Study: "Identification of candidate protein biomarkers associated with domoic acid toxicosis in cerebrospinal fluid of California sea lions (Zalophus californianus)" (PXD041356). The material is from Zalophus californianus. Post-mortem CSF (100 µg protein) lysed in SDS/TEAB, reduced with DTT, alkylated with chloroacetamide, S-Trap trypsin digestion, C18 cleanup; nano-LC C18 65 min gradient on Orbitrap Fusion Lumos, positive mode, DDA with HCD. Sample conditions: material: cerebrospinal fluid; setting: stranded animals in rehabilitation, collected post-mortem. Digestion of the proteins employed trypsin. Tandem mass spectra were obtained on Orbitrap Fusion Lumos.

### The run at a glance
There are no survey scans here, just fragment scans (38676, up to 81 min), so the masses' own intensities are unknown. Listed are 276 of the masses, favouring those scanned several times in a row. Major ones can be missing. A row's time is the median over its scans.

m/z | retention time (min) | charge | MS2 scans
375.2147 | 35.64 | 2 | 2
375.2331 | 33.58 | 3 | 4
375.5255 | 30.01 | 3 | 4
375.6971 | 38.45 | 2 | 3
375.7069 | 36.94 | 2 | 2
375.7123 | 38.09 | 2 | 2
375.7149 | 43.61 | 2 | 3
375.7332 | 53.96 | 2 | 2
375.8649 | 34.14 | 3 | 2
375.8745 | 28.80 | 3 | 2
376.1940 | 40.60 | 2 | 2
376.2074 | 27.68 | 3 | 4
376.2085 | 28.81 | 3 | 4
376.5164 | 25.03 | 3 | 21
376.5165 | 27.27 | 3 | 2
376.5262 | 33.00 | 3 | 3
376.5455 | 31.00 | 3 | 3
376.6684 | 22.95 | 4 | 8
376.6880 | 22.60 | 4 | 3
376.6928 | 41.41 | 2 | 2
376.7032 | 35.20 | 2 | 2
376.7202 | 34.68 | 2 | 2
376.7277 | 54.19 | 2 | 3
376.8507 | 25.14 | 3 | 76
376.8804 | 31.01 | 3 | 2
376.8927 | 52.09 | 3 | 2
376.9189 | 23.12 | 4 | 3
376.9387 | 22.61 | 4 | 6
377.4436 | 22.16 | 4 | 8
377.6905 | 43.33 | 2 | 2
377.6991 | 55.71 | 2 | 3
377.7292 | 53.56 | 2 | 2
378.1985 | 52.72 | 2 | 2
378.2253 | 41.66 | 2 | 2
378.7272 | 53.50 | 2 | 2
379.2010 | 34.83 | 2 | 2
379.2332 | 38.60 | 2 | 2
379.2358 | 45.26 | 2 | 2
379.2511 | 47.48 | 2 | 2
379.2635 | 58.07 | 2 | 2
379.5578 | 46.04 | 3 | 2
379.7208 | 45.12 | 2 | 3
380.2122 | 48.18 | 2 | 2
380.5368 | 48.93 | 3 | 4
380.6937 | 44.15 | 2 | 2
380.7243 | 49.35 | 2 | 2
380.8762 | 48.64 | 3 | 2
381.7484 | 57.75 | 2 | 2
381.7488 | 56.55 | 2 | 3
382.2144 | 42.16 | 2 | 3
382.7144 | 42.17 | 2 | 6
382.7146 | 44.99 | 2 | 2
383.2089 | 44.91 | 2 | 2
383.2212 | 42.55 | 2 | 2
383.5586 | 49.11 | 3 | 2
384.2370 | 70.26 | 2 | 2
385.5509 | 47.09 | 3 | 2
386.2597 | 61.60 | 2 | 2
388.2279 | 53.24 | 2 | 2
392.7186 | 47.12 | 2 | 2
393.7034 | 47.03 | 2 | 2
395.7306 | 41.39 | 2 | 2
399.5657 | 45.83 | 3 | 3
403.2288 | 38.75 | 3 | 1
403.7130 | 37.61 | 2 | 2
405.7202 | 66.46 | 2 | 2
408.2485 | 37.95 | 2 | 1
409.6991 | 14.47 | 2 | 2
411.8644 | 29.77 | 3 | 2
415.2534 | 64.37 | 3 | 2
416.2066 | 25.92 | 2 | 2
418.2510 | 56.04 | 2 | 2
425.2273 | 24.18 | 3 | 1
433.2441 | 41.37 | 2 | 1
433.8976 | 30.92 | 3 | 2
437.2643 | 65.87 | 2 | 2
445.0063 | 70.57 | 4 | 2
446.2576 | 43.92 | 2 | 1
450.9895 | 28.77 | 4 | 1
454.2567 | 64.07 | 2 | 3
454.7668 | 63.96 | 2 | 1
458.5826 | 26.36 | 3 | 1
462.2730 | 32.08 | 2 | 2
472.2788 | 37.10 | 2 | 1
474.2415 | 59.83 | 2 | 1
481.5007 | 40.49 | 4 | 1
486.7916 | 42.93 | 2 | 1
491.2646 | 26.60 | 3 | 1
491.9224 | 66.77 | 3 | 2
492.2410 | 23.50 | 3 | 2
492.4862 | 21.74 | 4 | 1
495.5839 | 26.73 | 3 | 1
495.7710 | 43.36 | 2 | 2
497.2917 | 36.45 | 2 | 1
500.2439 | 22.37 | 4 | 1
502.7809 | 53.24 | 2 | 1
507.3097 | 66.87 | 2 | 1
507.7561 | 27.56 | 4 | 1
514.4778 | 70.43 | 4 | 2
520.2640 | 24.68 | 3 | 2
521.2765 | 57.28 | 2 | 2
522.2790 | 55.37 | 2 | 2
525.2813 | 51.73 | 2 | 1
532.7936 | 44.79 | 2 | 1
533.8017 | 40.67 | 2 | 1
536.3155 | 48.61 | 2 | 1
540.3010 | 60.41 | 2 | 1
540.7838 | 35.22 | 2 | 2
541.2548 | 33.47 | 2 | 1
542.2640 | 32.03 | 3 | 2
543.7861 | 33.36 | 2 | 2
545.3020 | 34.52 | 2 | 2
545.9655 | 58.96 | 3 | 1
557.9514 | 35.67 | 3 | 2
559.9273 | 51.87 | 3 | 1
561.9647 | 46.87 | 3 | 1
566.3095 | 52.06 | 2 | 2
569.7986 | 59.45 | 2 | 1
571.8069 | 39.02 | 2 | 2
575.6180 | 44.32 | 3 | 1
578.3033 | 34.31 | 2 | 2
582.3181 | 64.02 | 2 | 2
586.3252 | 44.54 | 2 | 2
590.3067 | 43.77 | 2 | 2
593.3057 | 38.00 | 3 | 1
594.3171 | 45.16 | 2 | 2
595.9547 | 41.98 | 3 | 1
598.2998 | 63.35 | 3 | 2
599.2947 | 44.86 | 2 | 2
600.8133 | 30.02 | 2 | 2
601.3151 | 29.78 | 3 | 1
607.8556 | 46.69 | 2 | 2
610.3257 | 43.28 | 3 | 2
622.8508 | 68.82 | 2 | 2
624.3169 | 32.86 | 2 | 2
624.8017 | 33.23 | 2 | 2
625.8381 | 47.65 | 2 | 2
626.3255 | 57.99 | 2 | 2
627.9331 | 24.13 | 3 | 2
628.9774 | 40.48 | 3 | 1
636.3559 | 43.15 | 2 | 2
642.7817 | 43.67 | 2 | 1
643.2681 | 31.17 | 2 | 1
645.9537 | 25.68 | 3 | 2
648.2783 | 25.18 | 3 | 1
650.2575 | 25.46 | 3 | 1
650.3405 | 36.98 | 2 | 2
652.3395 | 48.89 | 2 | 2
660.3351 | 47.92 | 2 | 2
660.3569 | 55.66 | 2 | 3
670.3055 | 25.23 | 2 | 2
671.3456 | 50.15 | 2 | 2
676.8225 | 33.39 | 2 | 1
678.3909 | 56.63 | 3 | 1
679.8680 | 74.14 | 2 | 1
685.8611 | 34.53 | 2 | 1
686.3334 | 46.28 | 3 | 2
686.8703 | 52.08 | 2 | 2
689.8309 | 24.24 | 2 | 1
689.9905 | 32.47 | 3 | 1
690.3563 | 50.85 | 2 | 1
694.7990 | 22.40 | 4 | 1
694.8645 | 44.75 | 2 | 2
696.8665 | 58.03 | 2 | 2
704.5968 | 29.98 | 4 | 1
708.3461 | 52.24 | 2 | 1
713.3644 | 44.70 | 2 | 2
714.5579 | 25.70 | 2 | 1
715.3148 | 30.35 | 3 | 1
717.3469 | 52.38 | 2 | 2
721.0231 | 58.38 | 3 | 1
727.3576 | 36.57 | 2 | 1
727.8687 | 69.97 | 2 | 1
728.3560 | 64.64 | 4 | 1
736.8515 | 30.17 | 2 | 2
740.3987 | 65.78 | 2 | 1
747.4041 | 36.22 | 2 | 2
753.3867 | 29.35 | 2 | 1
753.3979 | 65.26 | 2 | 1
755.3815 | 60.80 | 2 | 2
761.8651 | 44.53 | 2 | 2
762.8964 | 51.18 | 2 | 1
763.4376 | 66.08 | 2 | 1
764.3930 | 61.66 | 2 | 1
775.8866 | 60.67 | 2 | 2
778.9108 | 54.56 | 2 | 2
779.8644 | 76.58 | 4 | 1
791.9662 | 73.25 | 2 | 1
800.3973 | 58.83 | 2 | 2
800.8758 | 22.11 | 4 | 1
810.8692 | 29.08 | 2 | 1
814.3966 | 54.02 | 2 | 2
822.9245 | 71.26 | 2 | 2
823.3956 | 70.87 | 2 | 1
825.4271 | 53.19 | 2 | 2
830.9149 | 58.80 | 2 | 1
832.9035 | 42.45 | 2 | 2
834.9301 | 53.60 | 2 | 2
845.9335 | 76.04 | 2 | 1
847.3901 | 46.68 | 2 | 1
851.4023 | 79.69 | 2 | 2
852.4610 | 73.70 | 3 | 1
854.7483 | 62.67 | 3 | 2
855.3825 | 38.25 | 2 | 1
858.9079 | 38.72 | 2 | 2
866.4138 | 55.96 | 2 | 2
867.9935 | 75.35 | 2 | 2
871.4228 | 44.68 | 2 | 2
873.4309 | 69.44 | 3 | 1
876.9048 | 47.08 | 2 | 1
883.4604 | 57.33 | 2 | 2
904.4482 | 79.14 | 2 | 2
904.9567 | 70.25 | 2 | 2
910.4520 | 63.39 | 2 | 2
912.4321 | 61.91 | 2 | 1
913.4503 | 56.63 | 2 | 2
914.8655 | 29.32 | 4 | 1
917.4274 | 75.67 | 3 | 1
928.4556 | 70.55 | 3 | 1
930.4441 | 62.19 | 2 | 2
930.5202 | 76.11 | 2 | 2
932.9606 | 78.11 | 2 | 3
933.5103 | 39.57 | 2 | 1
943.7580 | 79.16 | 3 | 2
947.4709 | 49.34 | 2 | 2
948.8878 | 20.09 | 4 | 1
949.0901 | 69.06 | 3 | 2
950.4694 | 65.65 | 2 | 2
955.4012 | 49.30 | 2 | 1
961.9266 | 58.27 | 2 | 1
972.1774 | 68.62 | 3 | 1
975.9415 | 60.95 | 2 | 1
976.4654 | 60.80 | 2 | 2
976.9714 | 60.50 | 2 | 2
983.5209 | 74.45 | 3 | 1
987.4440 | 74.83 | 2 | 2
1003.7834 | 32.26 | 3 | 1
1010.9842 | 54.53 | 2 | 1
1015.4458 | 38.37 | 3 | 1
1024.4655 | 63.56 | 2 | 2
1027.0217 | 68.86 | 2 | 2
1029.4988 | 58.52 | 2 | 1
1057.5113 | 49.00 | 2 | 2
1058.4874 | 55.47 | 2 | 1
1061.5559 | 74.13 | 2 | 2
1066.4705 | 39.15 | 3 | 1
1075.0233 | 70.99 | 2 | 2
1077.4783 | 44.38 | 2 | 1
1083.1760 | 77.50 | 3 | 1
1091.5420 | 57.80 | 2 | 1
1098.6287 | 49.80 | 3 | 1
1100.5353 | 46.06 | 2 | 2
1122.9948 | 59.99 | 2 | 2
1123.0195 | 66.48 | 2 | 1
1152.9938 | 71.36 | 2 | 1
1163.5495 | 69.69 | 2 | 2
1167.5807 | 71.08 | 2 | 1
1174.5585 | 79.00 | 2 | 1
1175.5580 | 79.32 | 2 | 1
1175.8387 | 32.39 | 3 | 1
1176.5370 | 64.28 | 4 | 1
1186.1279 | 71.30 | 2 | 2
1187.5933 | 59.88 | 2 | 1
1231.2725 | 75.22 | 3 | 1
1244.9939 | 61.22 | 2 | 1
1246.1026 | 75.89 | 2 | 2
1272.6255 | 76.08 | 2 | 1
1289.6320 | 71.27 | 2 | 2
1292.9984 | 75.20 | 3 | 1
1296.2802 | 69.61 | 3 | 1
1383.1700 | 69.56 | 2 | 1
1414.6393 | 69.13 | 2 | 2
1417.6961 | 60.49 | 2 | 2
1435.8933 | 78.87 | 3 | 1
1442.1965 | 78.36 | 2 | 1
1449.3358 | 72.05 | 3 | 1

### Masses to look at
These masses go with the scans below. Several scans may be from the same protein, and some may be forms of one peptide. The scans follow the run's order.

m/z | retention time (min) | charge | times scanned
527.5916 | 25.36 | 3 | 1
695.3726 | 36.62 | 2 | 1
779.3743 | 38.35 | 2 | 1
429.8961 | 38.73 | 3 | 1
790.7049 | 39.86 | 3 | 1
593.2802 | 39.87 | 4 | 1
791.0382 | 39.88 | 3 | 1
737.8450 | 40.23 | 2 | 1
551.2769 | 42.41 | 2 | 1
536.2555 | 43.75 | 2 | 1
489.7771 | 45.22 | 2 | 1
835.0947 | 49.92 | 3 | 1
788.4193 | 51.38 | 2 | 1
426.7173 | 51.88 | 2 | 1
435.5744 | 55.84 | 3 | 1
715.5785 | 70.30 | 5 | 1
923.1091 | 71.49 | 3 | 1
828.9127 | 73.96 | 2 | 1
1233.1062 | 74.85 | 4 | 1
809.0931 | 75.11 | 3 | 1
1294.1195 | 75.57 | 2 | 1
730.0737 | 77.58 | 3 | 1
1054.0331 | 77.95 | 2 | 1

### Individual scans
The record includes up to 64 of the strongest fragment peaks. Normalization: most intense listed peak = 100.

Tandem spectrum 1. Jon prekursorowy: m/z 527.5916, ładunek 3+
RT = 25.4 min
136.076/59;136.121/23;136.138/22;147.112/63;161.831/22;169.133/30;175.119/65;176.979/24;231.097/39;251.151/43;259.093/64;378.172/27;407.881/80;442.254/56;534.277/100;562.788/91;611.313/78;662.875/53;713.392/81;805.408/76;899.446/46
Peak identities: y1 +R at 175.12, y6 at 713.39, y10^2+ at 534.28, y11^2+ +G at 562.79, y12^2+ +P at 611.31, y12^3+ at 407.88, b2 +EE at 259.09, a2 at 231.10
Possible sequences:
#1 EETPGPAGEPEKPSR | confident

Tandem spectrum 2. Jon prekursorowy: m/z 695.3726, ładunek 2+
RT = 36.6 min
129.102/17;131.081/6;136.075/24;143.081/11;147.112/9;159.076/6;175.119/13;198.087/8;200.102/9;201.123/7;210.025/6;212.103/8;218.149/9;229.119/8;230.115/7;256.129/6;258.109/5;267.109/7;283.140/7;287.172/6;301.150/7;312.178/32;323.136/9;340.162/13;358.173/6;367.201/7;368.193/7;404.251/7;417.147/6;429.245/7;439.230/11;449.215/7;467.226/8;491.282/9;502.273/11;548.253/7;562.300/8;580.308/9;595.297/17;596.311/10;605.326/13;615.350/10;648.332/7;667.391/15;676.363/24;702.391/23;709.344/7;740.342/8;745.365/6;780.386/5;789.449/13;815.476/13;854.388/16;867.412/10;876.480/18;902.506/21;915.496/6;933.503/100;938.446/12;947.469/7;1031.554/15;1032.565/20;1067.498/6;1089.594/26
Peak identities: y1 +K at 147.11, y2 +A at 218.15, y4 +SV at 404.25, y5 +S at 491.28, y6 +N at 605.33, y7 +A at 676.36, y8 +L at 789.45, y9 +S at 876.48, y10 +G at 933.50, y11 +V at 1032.57, y12 +G at 1089.59, b2 +AA at 143.08, b3 +G at 200.10, b4 +T at 301.15, b5 +G at 358.17, y1-18 at 129.10, y2-17 at 201.12, y10-18 at 915.50, b4-18 at 283.14, b5-18 at 340.16, b6-18 at 439.23, int GT-28 at 131.08, int GT at 159.08, int AGT-18 at 212.10, int AGT at 230.12
Possible sequences:
#1 AAGTGVGSLANSSVAK | confident
Probable co-eluting peptide: HEVTIC[Carbamidomethyl]NYEASANPADHR/3 at m/z 695.31, with y1 at 175.12, b2 at 267.11, y2 at 312.18, b4 at 467.23, b5 at 580.31, y5 at 595.30, b6 at 740.34, b7 at 854.39, y8 at 867.41, y9 at 938.45

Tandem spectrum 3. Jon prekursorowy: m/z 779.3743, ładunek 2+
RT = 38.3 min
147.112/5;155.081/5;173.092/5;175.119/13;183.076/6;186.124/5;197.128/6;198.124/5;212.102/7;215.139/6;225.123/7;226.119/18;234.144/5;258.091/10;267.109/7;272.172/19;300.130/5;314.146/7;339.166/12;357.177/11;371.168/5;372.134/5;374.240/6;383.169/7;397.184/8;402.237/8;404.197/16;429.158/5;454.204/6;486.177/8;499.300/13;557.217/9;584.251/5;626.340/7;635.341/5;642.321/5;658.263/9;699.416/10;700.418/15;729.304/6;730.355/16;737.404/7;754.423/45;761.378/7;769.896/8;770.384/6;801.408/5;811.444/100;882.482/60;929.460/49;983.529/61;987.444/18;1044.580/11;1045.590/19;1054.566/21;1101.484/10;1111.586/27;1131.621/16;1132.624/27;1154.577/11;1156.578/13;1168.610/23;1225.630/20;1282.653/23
Peak identities: y1 +R at 175.12, y2 +P at 272.17, y5 +GGL at 499.30, y8 +PGT at 754.42, y9 +G at 811.44, y10 +A at 882.48, y11 +T at 983.53, y12 +A at 1054.57, y13 +G at 1111.59, y14 +G at 1168.61, y15 +G at 1225.63, y16 +G at 1282.65, b3-18 at 258.09, b5-18 at 372.13, b6-18 at 429.16, b7-18 at 486.18, b8-18 at 557.22, b9-18 at 658.26, b10-18 at 729.30, int GP at 155.08, int AT at 173.09, int GPG at 212.10, int AGP at 226.12
Possible sequences:
#1 SGMGGGGATAGPGTGGLPR | confident

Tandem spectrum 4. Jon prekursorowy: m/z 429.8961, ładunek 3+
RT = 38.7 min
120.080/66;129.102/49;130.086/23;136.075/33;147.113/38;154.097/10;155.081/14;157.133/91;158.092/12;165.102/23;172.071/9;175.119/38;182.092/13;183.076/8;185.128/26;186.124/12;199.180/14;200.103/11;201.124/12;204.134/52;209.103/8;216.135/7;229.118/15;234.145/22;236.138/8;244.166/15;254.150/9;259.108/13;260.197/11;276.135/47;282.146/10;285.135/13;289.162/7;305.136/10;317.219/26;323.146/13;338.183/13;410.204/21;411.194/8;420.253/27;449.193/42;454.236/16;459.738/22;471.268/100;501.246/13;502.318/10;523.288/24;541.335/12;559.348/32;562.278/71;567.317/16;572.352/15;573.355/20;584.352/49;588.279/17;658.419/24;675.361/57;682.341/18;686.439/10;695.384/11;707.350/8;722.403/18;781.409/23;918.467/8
Peak identities: y1 +K at 147.11, y2 +S at 234.15, y5 +LGY at 567.32, y6 +D at 682.34, y7 +V at 781.41, y8 +H at 918.47, y8^2+ at 459.74, b2 +AI at 185.13, y1-18 at 129.10, y1-17 at 130.09, y2-18 at 216.14, b3-17 at 282.15, b11-18^2+ at 562.28, a2 at 157.13, int NAH at 323.15, Y immonium at 136.08
Possible sequences:
#1 AINAHVDLGYSK | confident

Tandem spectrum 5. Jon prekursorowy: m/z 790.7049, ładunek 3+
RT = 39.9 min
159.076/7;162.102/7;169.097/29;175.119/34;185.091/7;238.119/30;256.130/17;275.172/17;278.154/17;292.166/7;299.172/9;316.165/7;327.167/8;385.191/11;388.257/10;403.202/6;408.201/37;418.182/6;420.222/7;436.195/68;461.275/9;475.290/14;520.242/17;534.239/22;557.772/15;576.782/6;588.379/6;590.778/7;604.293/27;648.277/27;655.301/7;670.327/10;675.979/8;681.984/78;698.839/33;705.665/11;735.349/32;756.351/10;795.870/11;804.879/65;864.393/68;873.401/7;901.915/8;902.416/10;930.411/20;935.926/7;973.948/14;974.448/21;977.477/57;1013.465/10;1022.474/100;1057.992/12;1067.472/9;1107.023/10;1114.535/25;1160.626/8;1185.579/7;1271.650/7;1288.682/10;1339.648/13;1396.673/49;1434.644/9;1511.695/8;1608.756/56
Peak identities: y1 +R at 175.12, y6 at 735.35, y7 +E at 864.39, y8 +L at 977.48, y9 +H at 1114.54, y9^2+ at 557.77, y10 +A at 1185.58, y12 +PG at 1339.65, y12^2+ at 670.33, y13 +G at 1396.67, y13^2+ at 698.84, y14 +D at 1511.70, y14^2+ at 756.35, y15 +P at 1608.76, y15^2+ at 804.88, y16^2+ +H at 873.40, y17^2+ +G at 901.92, y19^2+ +GS at 973.95, y20^2+ +P at 1022.47, y21^2+ +A at 1057.99, y21^3+ at 705.67, b2 +AS at 159.08, b3 +P at 256.13, b4 +A at 327.17, b11 at 974.45, y15-18^2+ at 795.87, y20-18^2+ at 1013.47, b3-18 at 238.12, a4 at 299.17, int PA at 169.10, int SP at 185.09, int PGSGH at 436.20, y17^2+ isotope at 902.42
Possible sequences:
#1 ASPAPGSGHPDGPGAHLEMNSLDR | confident

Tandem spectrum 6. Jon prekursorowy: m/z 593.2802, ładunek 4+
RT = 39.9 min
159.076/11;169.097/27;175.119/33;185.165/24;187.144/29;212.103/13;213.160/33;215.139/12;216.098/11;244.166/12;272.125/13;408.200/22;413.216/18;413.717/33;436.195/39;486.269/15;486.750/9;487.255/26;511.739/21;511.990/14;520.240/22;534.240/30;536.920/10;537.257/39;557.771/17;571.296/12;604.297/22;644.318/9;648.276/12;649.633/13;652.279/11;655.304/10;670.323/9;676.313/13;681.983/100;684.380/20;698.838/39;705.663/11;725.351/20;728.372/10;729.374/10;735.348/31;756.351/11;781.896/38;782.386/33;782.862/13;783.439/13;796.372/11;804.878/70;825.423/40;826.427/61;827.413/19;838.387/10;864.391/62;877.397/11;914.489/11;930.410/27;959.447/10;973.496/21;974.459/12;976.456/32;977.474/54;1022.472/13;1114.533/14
Same neutral mass as scan 5, in a different charge state and at about the same time. Shared peaks include that scan's y9, y9^2+, y12^2+, y13^2+, y14^2+, y15^2+, y20^2+ and y21^3+.
Peak identities: y1 +R at 175.12, y6 at 735.35, y7 +E at 864.39, y8 +L at 977.47, y9 +H at 1114.53, y9^2+ at 557.77, y12^2+ +PGA at 670.32, y13^2+ +G at 698.84, y14^2+ +D at 756.35, y15^2+ +P at 804.88, y15^3+ at 536.92, y19^3+ at 649.63, y20^2+ +P at 1022.47, y20^3+ at 681.98, y21^3+ +A at 705.66, b2 +AS at 159.08, y15-17^2+ at 796.37, int GPG at 212.10, int PGSGH at 436.20
Possible sequences:
#1 ASPAPGSGHPDGPGAHLEMNSLDR | confident

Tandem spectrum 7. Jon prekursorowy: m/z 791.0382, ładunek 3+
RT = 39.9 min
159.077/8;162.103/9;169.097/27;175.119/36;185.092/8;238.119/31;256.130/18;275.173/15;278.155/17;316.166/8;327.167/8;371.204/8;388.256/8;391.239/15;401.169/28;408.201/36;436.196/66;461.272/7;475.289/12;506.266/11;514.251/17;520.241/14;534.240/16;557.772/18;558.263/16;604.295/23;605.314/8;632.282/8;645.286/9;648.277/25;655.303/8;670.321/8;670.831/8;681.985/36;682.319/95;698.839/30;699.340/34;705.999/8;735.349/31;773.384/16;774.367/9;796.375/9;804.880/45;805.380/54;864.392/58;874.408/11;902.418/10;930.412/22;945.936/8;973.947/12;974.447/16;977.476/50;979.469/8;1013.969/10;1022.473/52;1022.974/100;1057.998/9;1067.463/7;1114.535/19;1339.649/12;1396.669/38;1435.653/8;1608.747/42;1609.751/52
Peak identities: y1 +R at 175.12, y6 at 735.35, y7 +E at 864.39, y8 +L at 977.48, y9 +H at 1114.54, y9^2+ at 557.77, y12 +PGA at 1339.65, y12^2+ at 670.32, y13 +G at 1396.67, y13^2+ at 698.84, y15 +PD at 1608.75, y15^2+ at 804.88, y19^2+ at 973.95, y20^2+ +P at 1022.47, y21^2+ +A at 1058.00, b2 +AS at 159.08, b3 +P at 256.13, b4 +A at 327.17, y20-17^2+ at 1013.97, b3-18 at 238.12, int PGSGH at 436.20, y13^2+ isotope at 699.34, y15^2+ isotope at 805.38, y19^2+ isotope at 974.45, y20^2+ isotope at 1022.97, y15 isotope at 1609.75
Possible sequences:
#1 ASPAPGSGHPDGPGAHLEMNSLDR with an M+1 precursor | confident

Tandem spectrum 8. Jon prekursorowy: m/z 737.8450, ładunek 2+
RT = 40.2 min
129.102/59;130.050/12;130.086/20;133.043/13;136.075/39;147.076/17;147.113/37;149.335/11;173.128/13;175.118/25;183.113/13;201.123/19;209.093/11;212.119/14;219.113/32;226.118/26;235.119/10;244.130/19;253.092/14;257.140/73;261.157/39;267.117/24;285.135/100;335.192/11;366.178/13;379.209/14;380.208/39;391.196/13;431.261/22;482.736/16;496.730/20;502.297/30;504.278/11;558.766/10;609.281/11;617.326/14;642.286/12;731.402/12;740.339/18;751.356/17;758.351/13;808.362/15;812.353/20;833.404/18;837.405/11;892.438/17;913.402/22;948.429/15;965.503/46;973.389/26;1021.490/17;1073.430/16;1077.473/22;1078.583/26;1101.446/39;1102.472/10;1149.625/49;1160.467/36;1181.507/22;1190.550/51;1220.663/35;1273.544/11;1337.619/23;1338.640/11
Peak identities: y1 +K at 147.11, y2 +N at 261.16, y4 +GL at 431.26, y5 +A at 502.30, y6 +D at 617.33, y8 +TD at 833.40, y9 +D at 948.43, y10 +E at 1077.47, y11 +L at 1190.55, y12 +F at 1337.62, b2 +HF at 285.14, b5 +LED at 642.29, b8 +TDD at 973.39, b10 +AG at 1101.45, y1-18 at 129.10, y1-17 at 130.09, y2-17 at 244.13, b3-18 at 380.21, a2 at 257.14
Possible sequences:
#1 HFLEDTDDAGLNK | confident

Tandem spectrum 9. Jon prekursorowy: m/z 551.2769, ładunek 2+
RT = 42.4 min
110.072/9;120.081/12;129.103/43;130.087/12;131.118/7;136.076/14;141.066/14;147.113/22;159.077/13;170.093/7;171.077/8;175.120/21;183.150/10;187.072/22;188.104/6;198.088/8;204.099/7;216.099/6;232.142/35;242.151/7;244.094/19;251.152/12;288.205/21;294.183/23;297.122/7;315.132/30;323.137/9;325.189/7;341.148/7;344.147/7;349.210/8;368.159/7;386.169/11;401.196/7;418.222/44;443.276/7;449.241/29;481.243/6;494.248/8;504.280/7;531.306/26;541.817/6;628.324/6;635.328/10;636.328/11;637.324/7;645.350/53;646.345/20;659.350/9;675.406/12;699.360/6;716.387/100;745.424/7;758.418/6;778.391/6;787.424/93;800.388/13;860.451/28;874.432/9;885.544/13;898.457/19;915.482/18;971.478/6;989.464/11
Peak identities: y1 +R at 175.12, y2 +G at 232.14, y3 +W at 418.22, y4 +L at 531.31, y5 +N at 645.35, y6 +A at 716.39, y7 +A at 787.42, y8 +Q at 915.48, b2 +AD at 187.07, b3 +Q at 315.13, b4 +A at 386.17, y3-17 at 401.20, y5-17 at 628.32, y6-17 at 699.36, y8-17 at 898.46, b3-18 at 297.12, b4-18 at 368.16, a2 at 159.08, int DQ-28 at 216.10, int DQ at 244.09
Possible sequences:
#1 ADQAANLWGR | confident

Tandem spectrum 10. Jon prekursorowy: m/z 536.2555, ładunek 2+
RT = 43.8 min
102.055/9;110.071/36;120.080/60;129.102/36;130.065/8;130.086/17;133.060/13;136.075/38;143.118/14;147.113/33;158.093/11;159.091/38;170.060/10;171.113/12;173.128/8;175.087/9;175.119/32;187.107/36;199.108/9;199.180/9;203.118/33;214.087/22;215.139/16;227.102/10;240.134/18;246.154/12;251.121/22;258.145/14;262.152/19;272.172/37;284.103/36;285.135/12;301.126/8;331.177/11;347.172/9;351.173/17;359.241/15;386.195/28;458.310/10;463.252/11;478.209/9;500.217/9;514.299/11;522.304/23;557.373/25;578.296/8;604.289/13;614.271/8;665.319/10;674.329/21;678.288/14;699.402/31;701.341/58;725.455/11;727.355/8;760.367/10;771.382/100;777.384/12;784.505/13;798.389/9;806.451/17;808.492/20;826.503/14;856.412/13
Peak identities: y1 +R at 175.12, y2 +P at 272.17, y4 +LE at 514.30, y5 +C[Carbamidomethyl] at 674.33, y6 +P at 771.38, y6^2+ at 386.20, b2 +WN at 301.13, y1-17 at 158.09, b2-17 at 284.10, int PC[Carbamidomethyl]LE at 500.22, E immonium at 102.06, W immonium at 159.09
Possible sequences:
#1 WNPC[Carbamidomethyl]LEPR | confident

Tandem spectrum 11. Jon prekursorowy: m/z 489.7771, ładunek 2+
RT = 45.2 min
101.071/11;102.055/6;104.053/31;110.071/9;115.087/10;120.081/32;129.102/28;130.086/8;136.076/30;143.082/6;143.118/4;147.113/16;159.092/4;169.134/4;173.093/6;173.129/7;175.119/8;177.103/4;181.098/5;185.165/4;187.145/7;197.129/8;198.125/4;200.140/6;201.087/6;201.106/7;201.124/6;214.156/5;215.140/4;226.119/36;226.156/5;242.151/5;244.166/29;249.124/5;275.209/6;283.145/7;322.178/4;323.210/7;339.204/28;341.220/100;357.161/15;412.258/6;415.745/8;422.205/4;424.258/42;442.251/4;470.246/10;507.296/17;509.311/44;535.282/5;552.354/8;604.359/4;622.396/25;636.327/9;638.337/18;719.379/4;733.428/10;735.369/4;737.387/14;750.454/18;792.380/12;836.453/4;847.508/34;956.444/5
Peak identities: y1 +K at 147.11, y2 +P at 244.17, y3 +P at 341.22, y4 +A at 412.26, y5 +P at 509.31, y6 +L at 622.40, y7 +Q at 750.45, y8 +P at 847.51, y8^2+ at 424.26, b3 +MPQ at 357.16, b4 +L at 470.25, b6 +PA at 638.34, y1-18 at 129.10, y1-17 at 130.09, y2-18 at 226.16, y3-18 at 323.21, y7-17 at 733.43, y8-17^2+ at 415.75, a2 at 201.11, a4 at 442.25, int PQ-28 at 198.13, int QL-28 at 214.16, int PQ at 226.12, int QL at 242.15, int PQL at 339.20, int PQLPA at 507.30, Q immonium at 101.07, M immonium at 104.05
Possible sequences:
#1 MPQLPAPPK | confident

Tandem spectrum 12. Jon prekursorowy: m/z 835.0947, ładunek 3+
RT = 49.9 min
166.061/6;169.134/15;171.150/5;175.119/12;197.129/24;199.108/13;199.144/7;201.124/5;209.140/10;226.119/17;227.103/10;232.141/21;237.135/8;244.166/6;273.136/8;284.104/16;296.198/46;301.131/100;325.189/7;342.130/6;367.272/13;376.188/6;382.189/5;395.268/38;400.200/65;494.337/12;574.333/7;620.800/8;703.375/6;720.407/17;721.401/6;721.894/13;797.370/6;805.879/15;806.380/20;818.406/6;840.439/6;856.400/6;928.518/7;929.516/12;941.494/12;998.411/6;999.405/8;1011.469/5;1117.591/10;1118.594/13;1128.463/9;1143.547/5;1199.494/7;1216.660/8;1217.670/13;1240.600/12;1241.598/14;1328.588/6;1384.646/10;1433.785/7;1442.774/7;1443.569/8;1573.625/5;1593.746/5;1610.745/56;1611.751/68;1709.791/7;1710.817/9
Peak identities: y1 +R at 175.12, y5 at 574.33, y6 +E at 703.38, y7 +H at 840.44, y8 +T at 941.49, y10 +SD at 1143.55, y11 +P at 1240.60, y11^2+ at 620.80, y13 +GS at 1384.65, y15 +PE at 1610.75, y15^2+ at 805.88, y16 +V at 1709.79, b2 +YH at 301.13, b3 +V at 400.20, y15-17^2+ at 797.37, b3-18 at 382.19, a2 at 273.14, int VPV at 296.20, int VPVV at 395.27, int PVVVV at 494.34, y15^2+ isotope at 806.38, y11 isotope at 1241.60, y15 isotope at 1611.75
Possible sequences:
#1 YHVPVVVVPEGSPSDTHEQASLR | confident

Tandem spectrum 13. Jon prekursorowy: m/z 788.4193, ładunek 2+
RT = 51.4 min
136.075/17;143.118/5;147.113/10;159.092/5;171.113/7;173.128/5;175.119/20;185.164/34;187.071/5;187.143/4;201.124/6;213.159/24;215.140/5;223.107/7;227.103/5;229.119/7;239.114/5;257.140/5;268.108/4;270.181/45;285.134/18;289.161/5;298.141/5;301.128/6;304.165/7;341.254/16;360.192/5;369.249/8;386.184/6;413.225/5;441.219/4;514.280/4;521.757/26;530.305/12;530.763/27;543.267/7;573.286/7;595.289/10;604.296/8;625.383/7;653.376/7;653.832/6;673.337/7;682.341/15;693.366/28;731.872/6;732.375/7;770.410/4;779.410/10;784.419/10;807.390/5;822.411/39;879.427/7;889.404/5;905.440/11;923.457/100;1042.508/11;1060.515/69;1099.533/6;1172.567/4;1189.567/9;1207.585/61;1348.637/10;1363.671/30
Peak identities: y1 +R at 175.12, y2 +N at 289.16, y5 +GAL at 530.31, y6 +Y at 693.37, y7 +E at 822.41, y8 +T at 923.46, y9 +H at 1060.52, y9^2+ at 530.76, y10 +F at 1207.59, y10^2+ at 604.30, y11^2+ +V at 653.83, y12 +G at 1363.67, y12^2+ at 682.34, y13^2+ +V at 731.87, b2 +LV at 213.16, b3 +G at 270.18, b4 +V at 369.25, b6 +FH at 653.38, y8-18 at 905.44, y9-18 at 1042.51, y9-18^2+ at 521.76, y10-18 at 1189.57, y10-18^2+ at 595.29, y12-18^2+ at 673.34, a2 at 185.16, a4 at 341.25, a6 at 625.38, parent-18^2+ at 779.41, int HT at 239.11, int FH-28 at 257.14, int FH at 285.13, int GVF at 304.17, int FHT at 386.18, Y immonium at 136.08, y13^2+ isotope at 732.38
Possible sequences:
#1 LVGVFHTEYGALNR | confident

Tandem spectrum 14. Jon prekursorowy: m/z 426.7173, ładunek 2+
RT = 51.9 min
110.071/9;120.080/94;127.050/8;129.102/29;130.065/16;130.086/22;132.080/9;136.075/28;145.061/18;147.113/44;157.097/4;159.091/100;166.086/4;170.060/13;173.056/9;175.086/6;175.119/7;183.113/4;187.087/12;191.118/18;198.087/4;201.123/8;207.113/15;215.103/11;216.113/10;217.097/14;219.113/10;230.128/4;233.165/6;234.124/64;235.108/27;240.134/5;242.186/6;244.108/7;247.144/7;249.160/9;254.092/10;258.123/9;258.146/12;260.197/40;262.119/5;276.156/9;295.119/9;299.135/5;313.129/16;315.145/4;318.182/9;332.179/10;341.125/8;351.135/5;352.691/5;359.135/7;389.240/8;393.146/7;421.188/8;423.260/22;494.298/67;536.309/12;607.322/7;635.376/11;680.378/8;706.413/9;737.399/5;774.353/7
Peak identities: y1 +K at 147.11, y2 +L at 260.20, y3 +Y at 423.26, y4 +A at 494.30, y5 +W at 680.38, y6 +G at 737.40, b2 +DG at 173.06, b3 +W at 359.14, y1-18 at 129.10, y1-17 at 130.09, y2-18 at 242.19, y5-17^2+ at 332.18, b3-18 at 341.13, a2 at 145.06, int GWA at 315.15, int WAY at 421.19, Y immonium at 136.08, W immonium at 159.09
Possible sequences:
#1 DGWAYLK | confident
Probable co-eluting peptide: FAVFIEK/2 at m/z 427.25, with b2 at 219.11, y2 at 276.16, b3 at 318.18, y3 at 389.24, y4 at 536.31, y5 at 635.38, y6 at 706.41

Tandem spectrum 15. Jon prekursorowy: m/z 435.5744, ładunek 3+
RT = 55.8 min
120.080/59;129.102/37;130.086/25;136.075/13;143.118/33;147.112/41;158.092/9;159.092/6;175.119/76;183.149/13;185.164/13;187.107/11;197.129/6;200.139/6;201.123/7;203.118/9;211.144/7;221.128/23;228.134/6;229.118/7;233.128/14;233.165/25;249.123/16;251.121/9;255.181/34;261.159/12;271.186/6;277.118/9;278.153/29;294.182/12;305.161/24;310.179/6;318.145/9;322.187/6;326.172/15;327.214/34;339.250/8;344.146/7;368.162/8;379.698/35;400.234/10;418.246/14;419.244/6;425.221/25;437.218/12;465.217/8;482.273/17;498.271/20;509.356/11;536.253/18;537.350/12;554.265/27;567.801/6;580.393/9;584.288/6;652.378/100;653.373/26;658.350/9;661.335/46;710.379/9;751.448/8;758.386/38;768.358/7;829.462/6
Peak identities: y1 +K at 147.11, y2 +M at 278.15, y3 +F at 425.22, y4 +E at 554.27, y6 +DV at 768.36, y9^2+ +RPL at 567.80, b3 +GLR at 327.21, b5 +PL at 537.35, b6 +D at 652.38, b7 +V at 751.45, y1-18 at 129.10, y1-17 at 130.09, y4-18 at 536.25, a2 at 143.12, a5 at 509.36, int PLD at 326.17, int DVE at 344.15, int RPLD at 482.27, F immonium at 120.08
Possible sequences:
#1 GLRPLDVEFMK | confident

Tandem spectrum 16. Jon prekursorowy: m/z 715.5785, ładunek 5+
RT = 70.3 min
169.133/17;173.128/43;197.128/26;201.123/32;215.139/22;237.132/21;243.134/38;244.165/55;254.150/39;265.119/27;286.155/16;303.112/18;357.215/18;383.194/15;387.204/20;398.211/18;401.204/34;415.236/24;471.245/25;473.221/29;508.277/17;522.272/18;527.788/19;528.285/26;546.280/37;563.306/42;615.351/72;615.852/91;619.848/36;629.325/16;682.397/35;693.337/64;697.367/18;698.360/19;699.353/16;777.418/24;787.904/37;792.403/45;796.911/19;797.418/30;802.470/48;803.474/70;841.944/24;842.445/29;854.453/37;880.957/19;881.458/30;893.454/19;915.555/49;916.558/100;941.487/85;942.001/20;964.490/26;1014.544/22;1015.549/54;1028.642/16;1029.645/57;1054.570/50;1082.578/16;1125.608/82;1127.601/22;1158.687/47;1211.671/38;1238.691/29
Peak identities: y6 at 682.40, y8 +GD at 854.45, y9 +S at 941.49, y9^2+ at 471.25, y10 +L at 1054.57, y10^2+ at 527.79, y11 +A at 1125.61, y11^2+ at 563.31, y12 +I at 1238.69, y12^2+ at 619.85, y15^2+ +DSL at 777.42, y16^2+ +E at 841.94, y18^2+ +SL at 942.00, b5 at 522.27, b7 +GN at 693.34, b8 +V at 792.40, b9 +T at 893.45, b10 +A at 964.49, b17^2+ at 796.91, b17-18^2+ at 787.90, b19-18^2+ at 880.96, b17^2+ isotope at 797.42, y16^2+ isotope at 842.45, b19-18^2+ isotope at 881.46
Possible sequences:
#1 HVGDLGNVTAGKDGVATVSLEDSLIALSGDHSIIGR | probable

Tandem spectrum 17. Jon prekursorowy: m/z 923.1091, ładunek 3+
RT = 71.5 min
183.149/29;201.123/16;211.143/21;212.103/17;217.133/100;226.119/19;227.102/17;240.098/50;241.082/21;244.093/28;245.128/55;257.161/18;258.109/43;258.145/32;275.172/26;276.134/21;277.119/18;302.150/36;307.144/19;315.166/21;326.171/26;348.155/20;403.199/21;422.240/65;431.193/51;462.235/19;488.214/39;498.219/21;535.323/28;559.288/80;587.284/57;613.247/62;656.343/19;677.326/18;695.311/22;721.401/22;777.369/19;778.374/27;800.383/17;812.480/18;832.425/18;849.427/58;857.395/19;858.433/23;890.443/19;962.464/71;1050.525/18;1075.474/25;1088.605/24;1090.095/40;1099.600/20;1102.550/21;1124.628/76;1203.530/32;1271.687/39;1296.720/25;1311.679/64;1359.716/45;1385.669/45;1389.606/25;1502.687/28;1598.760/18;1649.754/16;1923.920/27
Peak identities: y2 +QK at 275.17, y3 +F at 422.24, y4 +I at 535.32, y5 +W at 721.40, y8 +HIQ at 1099.60, y10 +PD at 1311.68, y10^2+ at 656.34, y13 +GDD at 1598.76, y14^2+ +D at 857.40, y16 +PL at 1923.92, y16^2+ at 962.46, b2 +EQ at 258.11, y2-18 at 257.16, y2-17 at 258.15, y6-17 at 832.43, b2-18 at 240.10, b2-17 at 241.08, int GEG at 244.09, int PFG at 302.15, int PLD at 326.17, int PFGE at 431.19, int PFGEG at 488.21, int PLDGD at 498.22, int PFGEGV at 587.28, int PLDGDD at 613.25, int PDHIQW at 777.37
Possible sequences:
#1 EQPFGEGVPLDGDDPDHIQWIFQK | probable

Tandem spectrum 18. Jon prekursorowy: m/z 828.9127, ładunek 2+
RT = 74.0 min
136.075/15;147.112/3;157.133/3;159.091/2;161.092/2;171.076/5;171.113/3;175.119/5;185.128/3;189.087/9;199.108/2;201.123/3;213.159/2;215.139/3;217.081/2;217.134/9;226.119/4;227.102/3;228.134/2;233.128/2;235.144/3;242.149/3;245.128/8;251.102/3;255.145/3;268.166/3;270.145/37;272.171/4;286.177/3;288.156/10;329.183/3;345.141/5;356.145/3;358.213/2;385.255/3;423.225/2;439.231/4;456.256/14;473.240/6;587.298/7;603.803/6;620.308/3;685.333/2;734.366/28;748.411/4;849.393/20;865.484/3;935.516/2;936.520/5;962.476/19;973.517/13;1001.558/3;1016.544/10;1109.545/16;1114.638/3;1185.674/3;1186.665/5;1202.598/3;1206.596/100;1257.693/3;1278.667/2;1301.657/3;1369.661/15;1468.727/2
Peak identities: y1 +R at 175.12, y2 +P at 272.17, y4 +PS at 456.26, y5 +M at 587.30, y6 +F at 734.37, y7 +D at 849.39, y8 +L at 962.48, y9 +F at 1109.55, y10 +P at 1206.60, y10^2+ at 603.80, y11 +Y at 1369.66, y11^2+ at 685.33, y12 +V at 1468.73, b2 +TS at 189.09, b3 +V at 288.16, y2-17 at 255.15, y4-17 at 439.23, b2-18 at 171.08, b3-18 at 270.15, a2 at 161.09, int PF-28 at 217.13, int PF at 245.13, int PFL at 358.21, int PFLD at 473.24, int PFLDF at 620.31, Y immonium at 136.08
Possible sequences:
#1 TSVYPFLDFMPSPR | confident

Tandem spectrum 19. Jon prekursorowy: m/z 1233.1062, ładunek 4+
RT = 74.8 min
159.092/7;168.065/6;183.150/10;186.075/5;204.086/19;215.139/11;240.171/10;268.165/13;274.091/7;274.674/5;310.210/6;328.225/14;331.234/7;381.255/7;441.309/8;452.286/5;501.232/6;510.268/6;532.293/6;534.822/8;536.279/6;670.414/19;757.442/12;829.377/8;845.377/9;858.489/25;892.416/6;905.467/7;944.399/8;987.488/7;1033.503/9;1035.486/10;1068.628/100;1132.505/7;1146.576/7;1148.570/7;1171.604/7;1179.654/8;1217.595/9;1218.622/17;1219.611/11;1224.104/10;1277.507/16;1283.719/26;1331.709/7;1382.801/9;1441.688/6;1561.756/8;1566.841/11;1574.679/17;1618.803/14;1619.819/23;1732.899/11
Peak identities: none
Possible sequences: unassigned

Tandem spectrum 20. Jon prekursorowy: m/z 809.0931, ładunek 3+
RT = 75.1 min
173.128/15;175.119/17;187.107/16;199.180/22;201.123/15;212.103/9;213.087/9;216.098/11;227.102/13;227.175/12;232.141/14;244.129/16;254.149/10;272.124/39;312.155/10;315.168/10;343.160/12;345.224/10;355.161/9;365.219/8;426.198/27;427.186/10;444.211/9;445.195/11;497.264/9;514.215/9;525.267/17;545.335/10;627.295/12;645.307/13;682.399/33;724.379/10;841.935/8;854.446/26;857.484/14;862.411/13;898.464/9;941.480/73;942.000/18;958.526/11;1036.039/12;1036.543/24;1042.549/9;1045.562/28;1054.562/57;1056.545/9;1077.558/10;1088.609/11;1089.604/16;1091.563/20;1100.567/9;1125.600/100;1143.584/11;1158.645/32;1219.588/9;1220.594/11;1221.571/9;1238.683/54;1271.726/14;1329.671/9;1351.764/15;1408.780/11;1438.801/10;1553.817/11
Against scan 16, this peptide measures about 1148.60 Da lighter. The peaks in common include that scan's y6, y8, y9, y10, y11, y12, y16^2+ and y18^2+.
Peak identities: y1 +R at 175.12, y2 +G at 232.14, y3 +I at 345.22, y5 +SI at 545.34, y6 +H at 682.40, y8 +GD at 854.45, y9 +S at 941.48, y10 +L at 1054.56, y11 +A at 1125.60, y12 +I at 1238.68, y13 +L at 1351.76, y14 +S at 1438.80, y15 +D at 1553.82, y16^2+ +E at 841.94, y18^2+ +SL at 942.00, b3 +DGV at 272.12, b4 +A at 343.16, b5 +T at 444.21, y10-18 at 1036.54, b5-18 at 426.20, b6-18 at 525.27, a3 at 244.13, a4 at 315.17, int TV-28 at 173.13, int VS at 187.11, int TV at 201.12, int SLED at 445.20
Possible sequences:
#1 DGVATVSLEDSLIALSGDHSIIGR | confident
Probable co-eluting peptide: LLQYADALEHLLSTGQGVVLER/3 at m/z 809.11, with b2 at 227.18, y8 at 857.48, y9 at 958.53, y10 at 1045.56, y11 at 1158.65, y12 at 1271.73, y13 at 1408.78

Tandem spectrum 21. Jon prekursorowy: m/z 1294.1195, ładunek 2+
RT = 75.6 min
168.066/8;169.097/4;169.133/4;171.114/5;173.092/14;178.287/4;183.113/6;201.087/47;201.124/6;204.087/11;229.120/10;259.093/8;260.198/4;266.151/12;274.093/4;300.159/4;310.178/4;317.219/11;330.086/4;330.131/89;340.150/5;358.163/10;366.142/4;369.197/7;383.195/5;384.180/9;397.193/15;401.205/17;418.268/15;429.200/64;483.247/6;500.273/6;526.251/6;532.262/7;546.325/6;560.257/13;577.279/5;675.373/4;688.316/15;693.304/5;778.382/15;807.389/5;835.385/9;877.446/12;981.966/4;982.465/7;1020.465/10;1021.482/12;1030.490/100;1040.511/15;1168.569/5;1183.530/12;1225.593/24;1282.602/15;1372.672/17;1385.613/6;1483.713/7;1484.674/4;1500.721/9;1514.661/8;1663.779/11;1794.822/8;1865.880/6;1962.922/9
Peak identities: y2 +LK at 260.20, y3 +G at 317.22, y4 +T at 418.27, y5 +Q at 546.33, y6 +E at 675.37, y7 +C at 778.38, y8 +V at 877.45, y9 +Y at 1040.51, y10 +Q at 1168.57, y11 +G at 1225.59, y12 +F at 1372.67, y13 +Q at 1500.72, y14 +Y at 1663.78, y15 +M at 1794.82, y16 +A at 1865.88, y17 +P at 1962.92, y17^2+ at 981.97, y18^2+ +P at 1030.49, b2 +AE at 201.09, b3 +E at 330.13, b4 +V at 429.20, y13-17 at 1483.71, y18-18^2+ at 1021.48, a2 at 173.09, a4 at 401.21, int PA at 169.10, int GL at 171.11, int EV-28 at 201.12, int EV at 229.12, int EE at 259.09, int PPA at 266.15, int EEV-18 at 340.15, int EEV at 358.16, int PPAM at 397.19, int PPAMY at 560.26, int PPAMYQ at 688.32, y17^2+ isotope at 982.47
Possible sequences:
#1 AEEVVPPAMYQFGQYVCEQTGLK | confident

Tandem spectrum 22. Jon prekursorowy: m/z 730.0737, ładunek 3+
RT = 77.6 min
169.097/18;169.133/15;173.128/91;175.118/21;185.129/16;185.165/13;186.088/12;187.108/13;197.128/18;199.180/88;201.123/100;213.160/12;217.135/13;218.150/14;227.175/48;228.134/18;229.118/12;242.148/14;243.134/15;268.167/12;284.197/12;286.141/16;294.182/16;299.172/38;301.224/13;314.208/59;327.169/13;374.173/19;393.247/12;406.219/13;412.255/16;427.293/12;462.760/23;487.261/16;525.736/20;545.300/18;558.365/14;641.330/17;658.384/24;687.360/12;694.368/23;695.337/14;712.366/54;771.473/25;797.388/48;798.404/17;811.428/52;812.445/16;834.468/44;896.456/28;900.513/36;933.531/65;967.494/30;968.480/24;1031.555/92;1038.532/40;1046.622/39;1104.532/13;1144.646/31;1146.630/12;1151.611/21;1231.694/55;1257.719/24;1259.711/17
Peak identities: y2 +FK at 294.18, y3 +V at 393.25, y3^2+ at 197.13, y7 at 797.39, y8 +V at 896.46, y9 +A at 967.49, y10 +A at 1038.53, y11 +I at 1151.61, b2 +II at 227.18, a2 at 199.18, int AVA at 242.15, int PAV at 268.17, int AVI at 284.20
Possible sequences:
#1 IIPAVASTNAVIAAVCATEVFK | probable

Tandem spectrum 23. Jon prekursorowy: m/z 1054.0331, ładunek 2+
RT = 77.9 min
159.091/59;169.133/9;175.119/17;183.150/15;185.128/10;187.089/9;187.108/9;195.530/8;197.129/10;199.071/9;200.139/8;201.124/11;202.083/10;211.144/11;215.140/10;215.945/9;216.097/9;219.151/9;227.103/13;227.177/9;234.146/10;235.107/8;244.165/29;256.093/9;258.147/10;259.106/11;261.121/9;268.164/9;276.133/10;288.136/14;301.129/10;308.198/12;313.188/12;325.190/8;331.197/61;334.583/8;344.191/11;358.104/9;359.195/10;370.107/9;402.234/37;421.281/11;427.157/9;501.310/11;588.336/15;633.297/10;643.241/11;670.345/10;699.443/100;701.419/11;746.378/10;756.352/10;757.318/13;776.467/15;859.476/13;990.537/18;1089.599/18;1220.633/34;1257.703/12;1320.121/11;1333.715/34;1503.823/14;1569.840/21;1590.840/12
Peak identities: y2 +SK at 234.15, y3 +P at 331.20, y4 +A at 402.23, y5 +V at 501.31, y6 +S at 588.34, y7 +L at 701.42, y9 +SA at 859.48, y10 +M at 990.54, y11 +V at 1089.60, y12 +M at 1220.63, y13 +I at 1333.72, y15 +GI at 1503.82, y16 +S at 1590.84, y3-18 at 313.19, b2-18 at 199.07, b6-18 at 643.24, b7-17 at 757.32, int AL at 185.13, int SV at 187.11, int LS at 201.12, int NS at 202.08, int II at 227.18, int VAP at 268.16, int TW at 288.14, int WN at 301.13, int SALS at 359.20, W immonium at 159.09
Possible sequences:
#1 DTWNSGIIMVMSALSVAPSK | confident

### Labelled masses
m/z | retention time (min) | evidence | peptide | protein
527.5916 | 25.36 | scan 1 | EETPGPAGEPEKPSR | AMER2
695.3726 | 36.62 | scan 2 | AAGTGVGSLANSSVAK | AMER2
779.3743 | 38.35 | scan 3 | SGMGGGGATAGPGTGGLPR | TOMM70
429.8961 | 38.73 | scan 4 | AINAHVDLGYSK | Protein NipSnap homolog 3A-like isoform X1 (A0A6J2ERU9)
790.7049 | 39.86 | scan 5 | ASPAPGSGHPDGPGAHLEMNSLDR | TOMM70
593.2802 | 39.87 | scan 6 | ASPAPGSGHPDGPGAHLEMNSLDR | TOMM70
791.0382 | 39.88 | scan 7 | ASPAPGSGHPDGPGAHLEMNSLDR with an M+1 precursor | TOMM70
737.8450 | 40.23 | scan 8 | HFLEDTDDAGLNK | SEPTIN4
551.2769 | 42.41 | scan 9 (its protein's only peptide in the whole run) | ADQAANLWGR | Serum amyloid A protein (A0A6P9FB32) (rests on one peptide)
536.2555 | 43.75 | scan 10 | WNPC[Carbamidomethyl]LEPR | BTD
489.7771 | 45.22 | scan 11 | MPQLPAPPK | MICOS13
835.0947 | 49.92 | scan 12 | YHVPVVVVPEGSPSDTHEQASLR | RPN2
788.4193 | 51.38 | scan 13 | LVGVFHTEYGALNR | Protein NipSnap homolog 3A-like isoform X1 (A0A6J2ERU9)
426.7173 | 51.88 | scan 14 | DGWAYLK | MICOS13
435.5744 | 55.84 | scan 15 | GLRPLDVEFMK | SEPTIN4
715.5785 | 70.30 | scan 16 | HVGDLGNVTAGKDGVATVSLEDSLIALSGDHSIIGR | SOD1
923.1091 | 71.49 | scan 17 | EQPFGEGVPLDGDDPDHIQWIFQK | UBA3
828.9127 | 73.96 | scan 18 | TSVYPFLDFMPSPR | BTD
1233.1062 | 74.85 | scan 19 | unknown | -
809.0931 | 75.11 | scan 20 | DGVATVSLEDSLIALSGDHSIIGR | SOD1
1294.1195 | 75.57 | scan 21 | AEEVVPPAMYQFGQYVCEQTGLK | MICOS13
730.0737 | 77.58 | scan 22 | IIPAVASTNAVIAAVCATEVFK | UBA3
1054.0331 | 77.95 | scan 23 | DTWNSGIIMVMSALSVAPSK | MICOS13

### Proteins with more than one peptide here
- Scans 1 and 2: 2 peptides of APC membrane recruitment protein 2 (AMER2, A0A6J2CSC4). These scans cover residues 176-191 and 272-286 of its 708 residues.
- Scans 3, 5, 6 and 7: 2 peptides of Mitochondrial import receptor subunit TOM70 (TOMM70, A0A6J2CCY7). These scans cover residues 21-39 and 91-114 of its 609 residues.
- Scans 4 and 13: 2 peptides of Protein NipSnap homolog 3A-like isoform X1 (LOC113934343, A0A6J2ERU9). These scans cover residues 167-192 of its 246 residues.
- Scans 8 and 15: 2 peptides of Septin-4 isoform X1 (SEPTIN4, A0A6J2AWZ3). These scans cover residues 551-563 and 793-803 of its 1005 residues.
- Scans 10 and 18: 2 peptides of Biotinidase (BTD, A0A6J2C6A5). These scans cover residues 112-125 and 129-136 of its 532 residues.
- Scans 11, 14, 21 and 23: 4 peptides of MICOS complex subunit MIC13 (MICOS13, A0A6J2CI33). These scans cover residues 44-75, 82-101 and 108-114 of its 118 residues.
- Scans 16 and 20: 2 peptides of Superoxide dismutase [Cu-Zn] (SOD1, A0A6J2CCF2). These scans cover residues 80-115 of its 153 residues.
- Scans 17 and 22: 2 peptides of NEDD8-activating enzyme E1 catalytic subunit (UBA3, A0A6J2C9N5). These scans cover residues 261-284 and 309-330 of its 463 residues.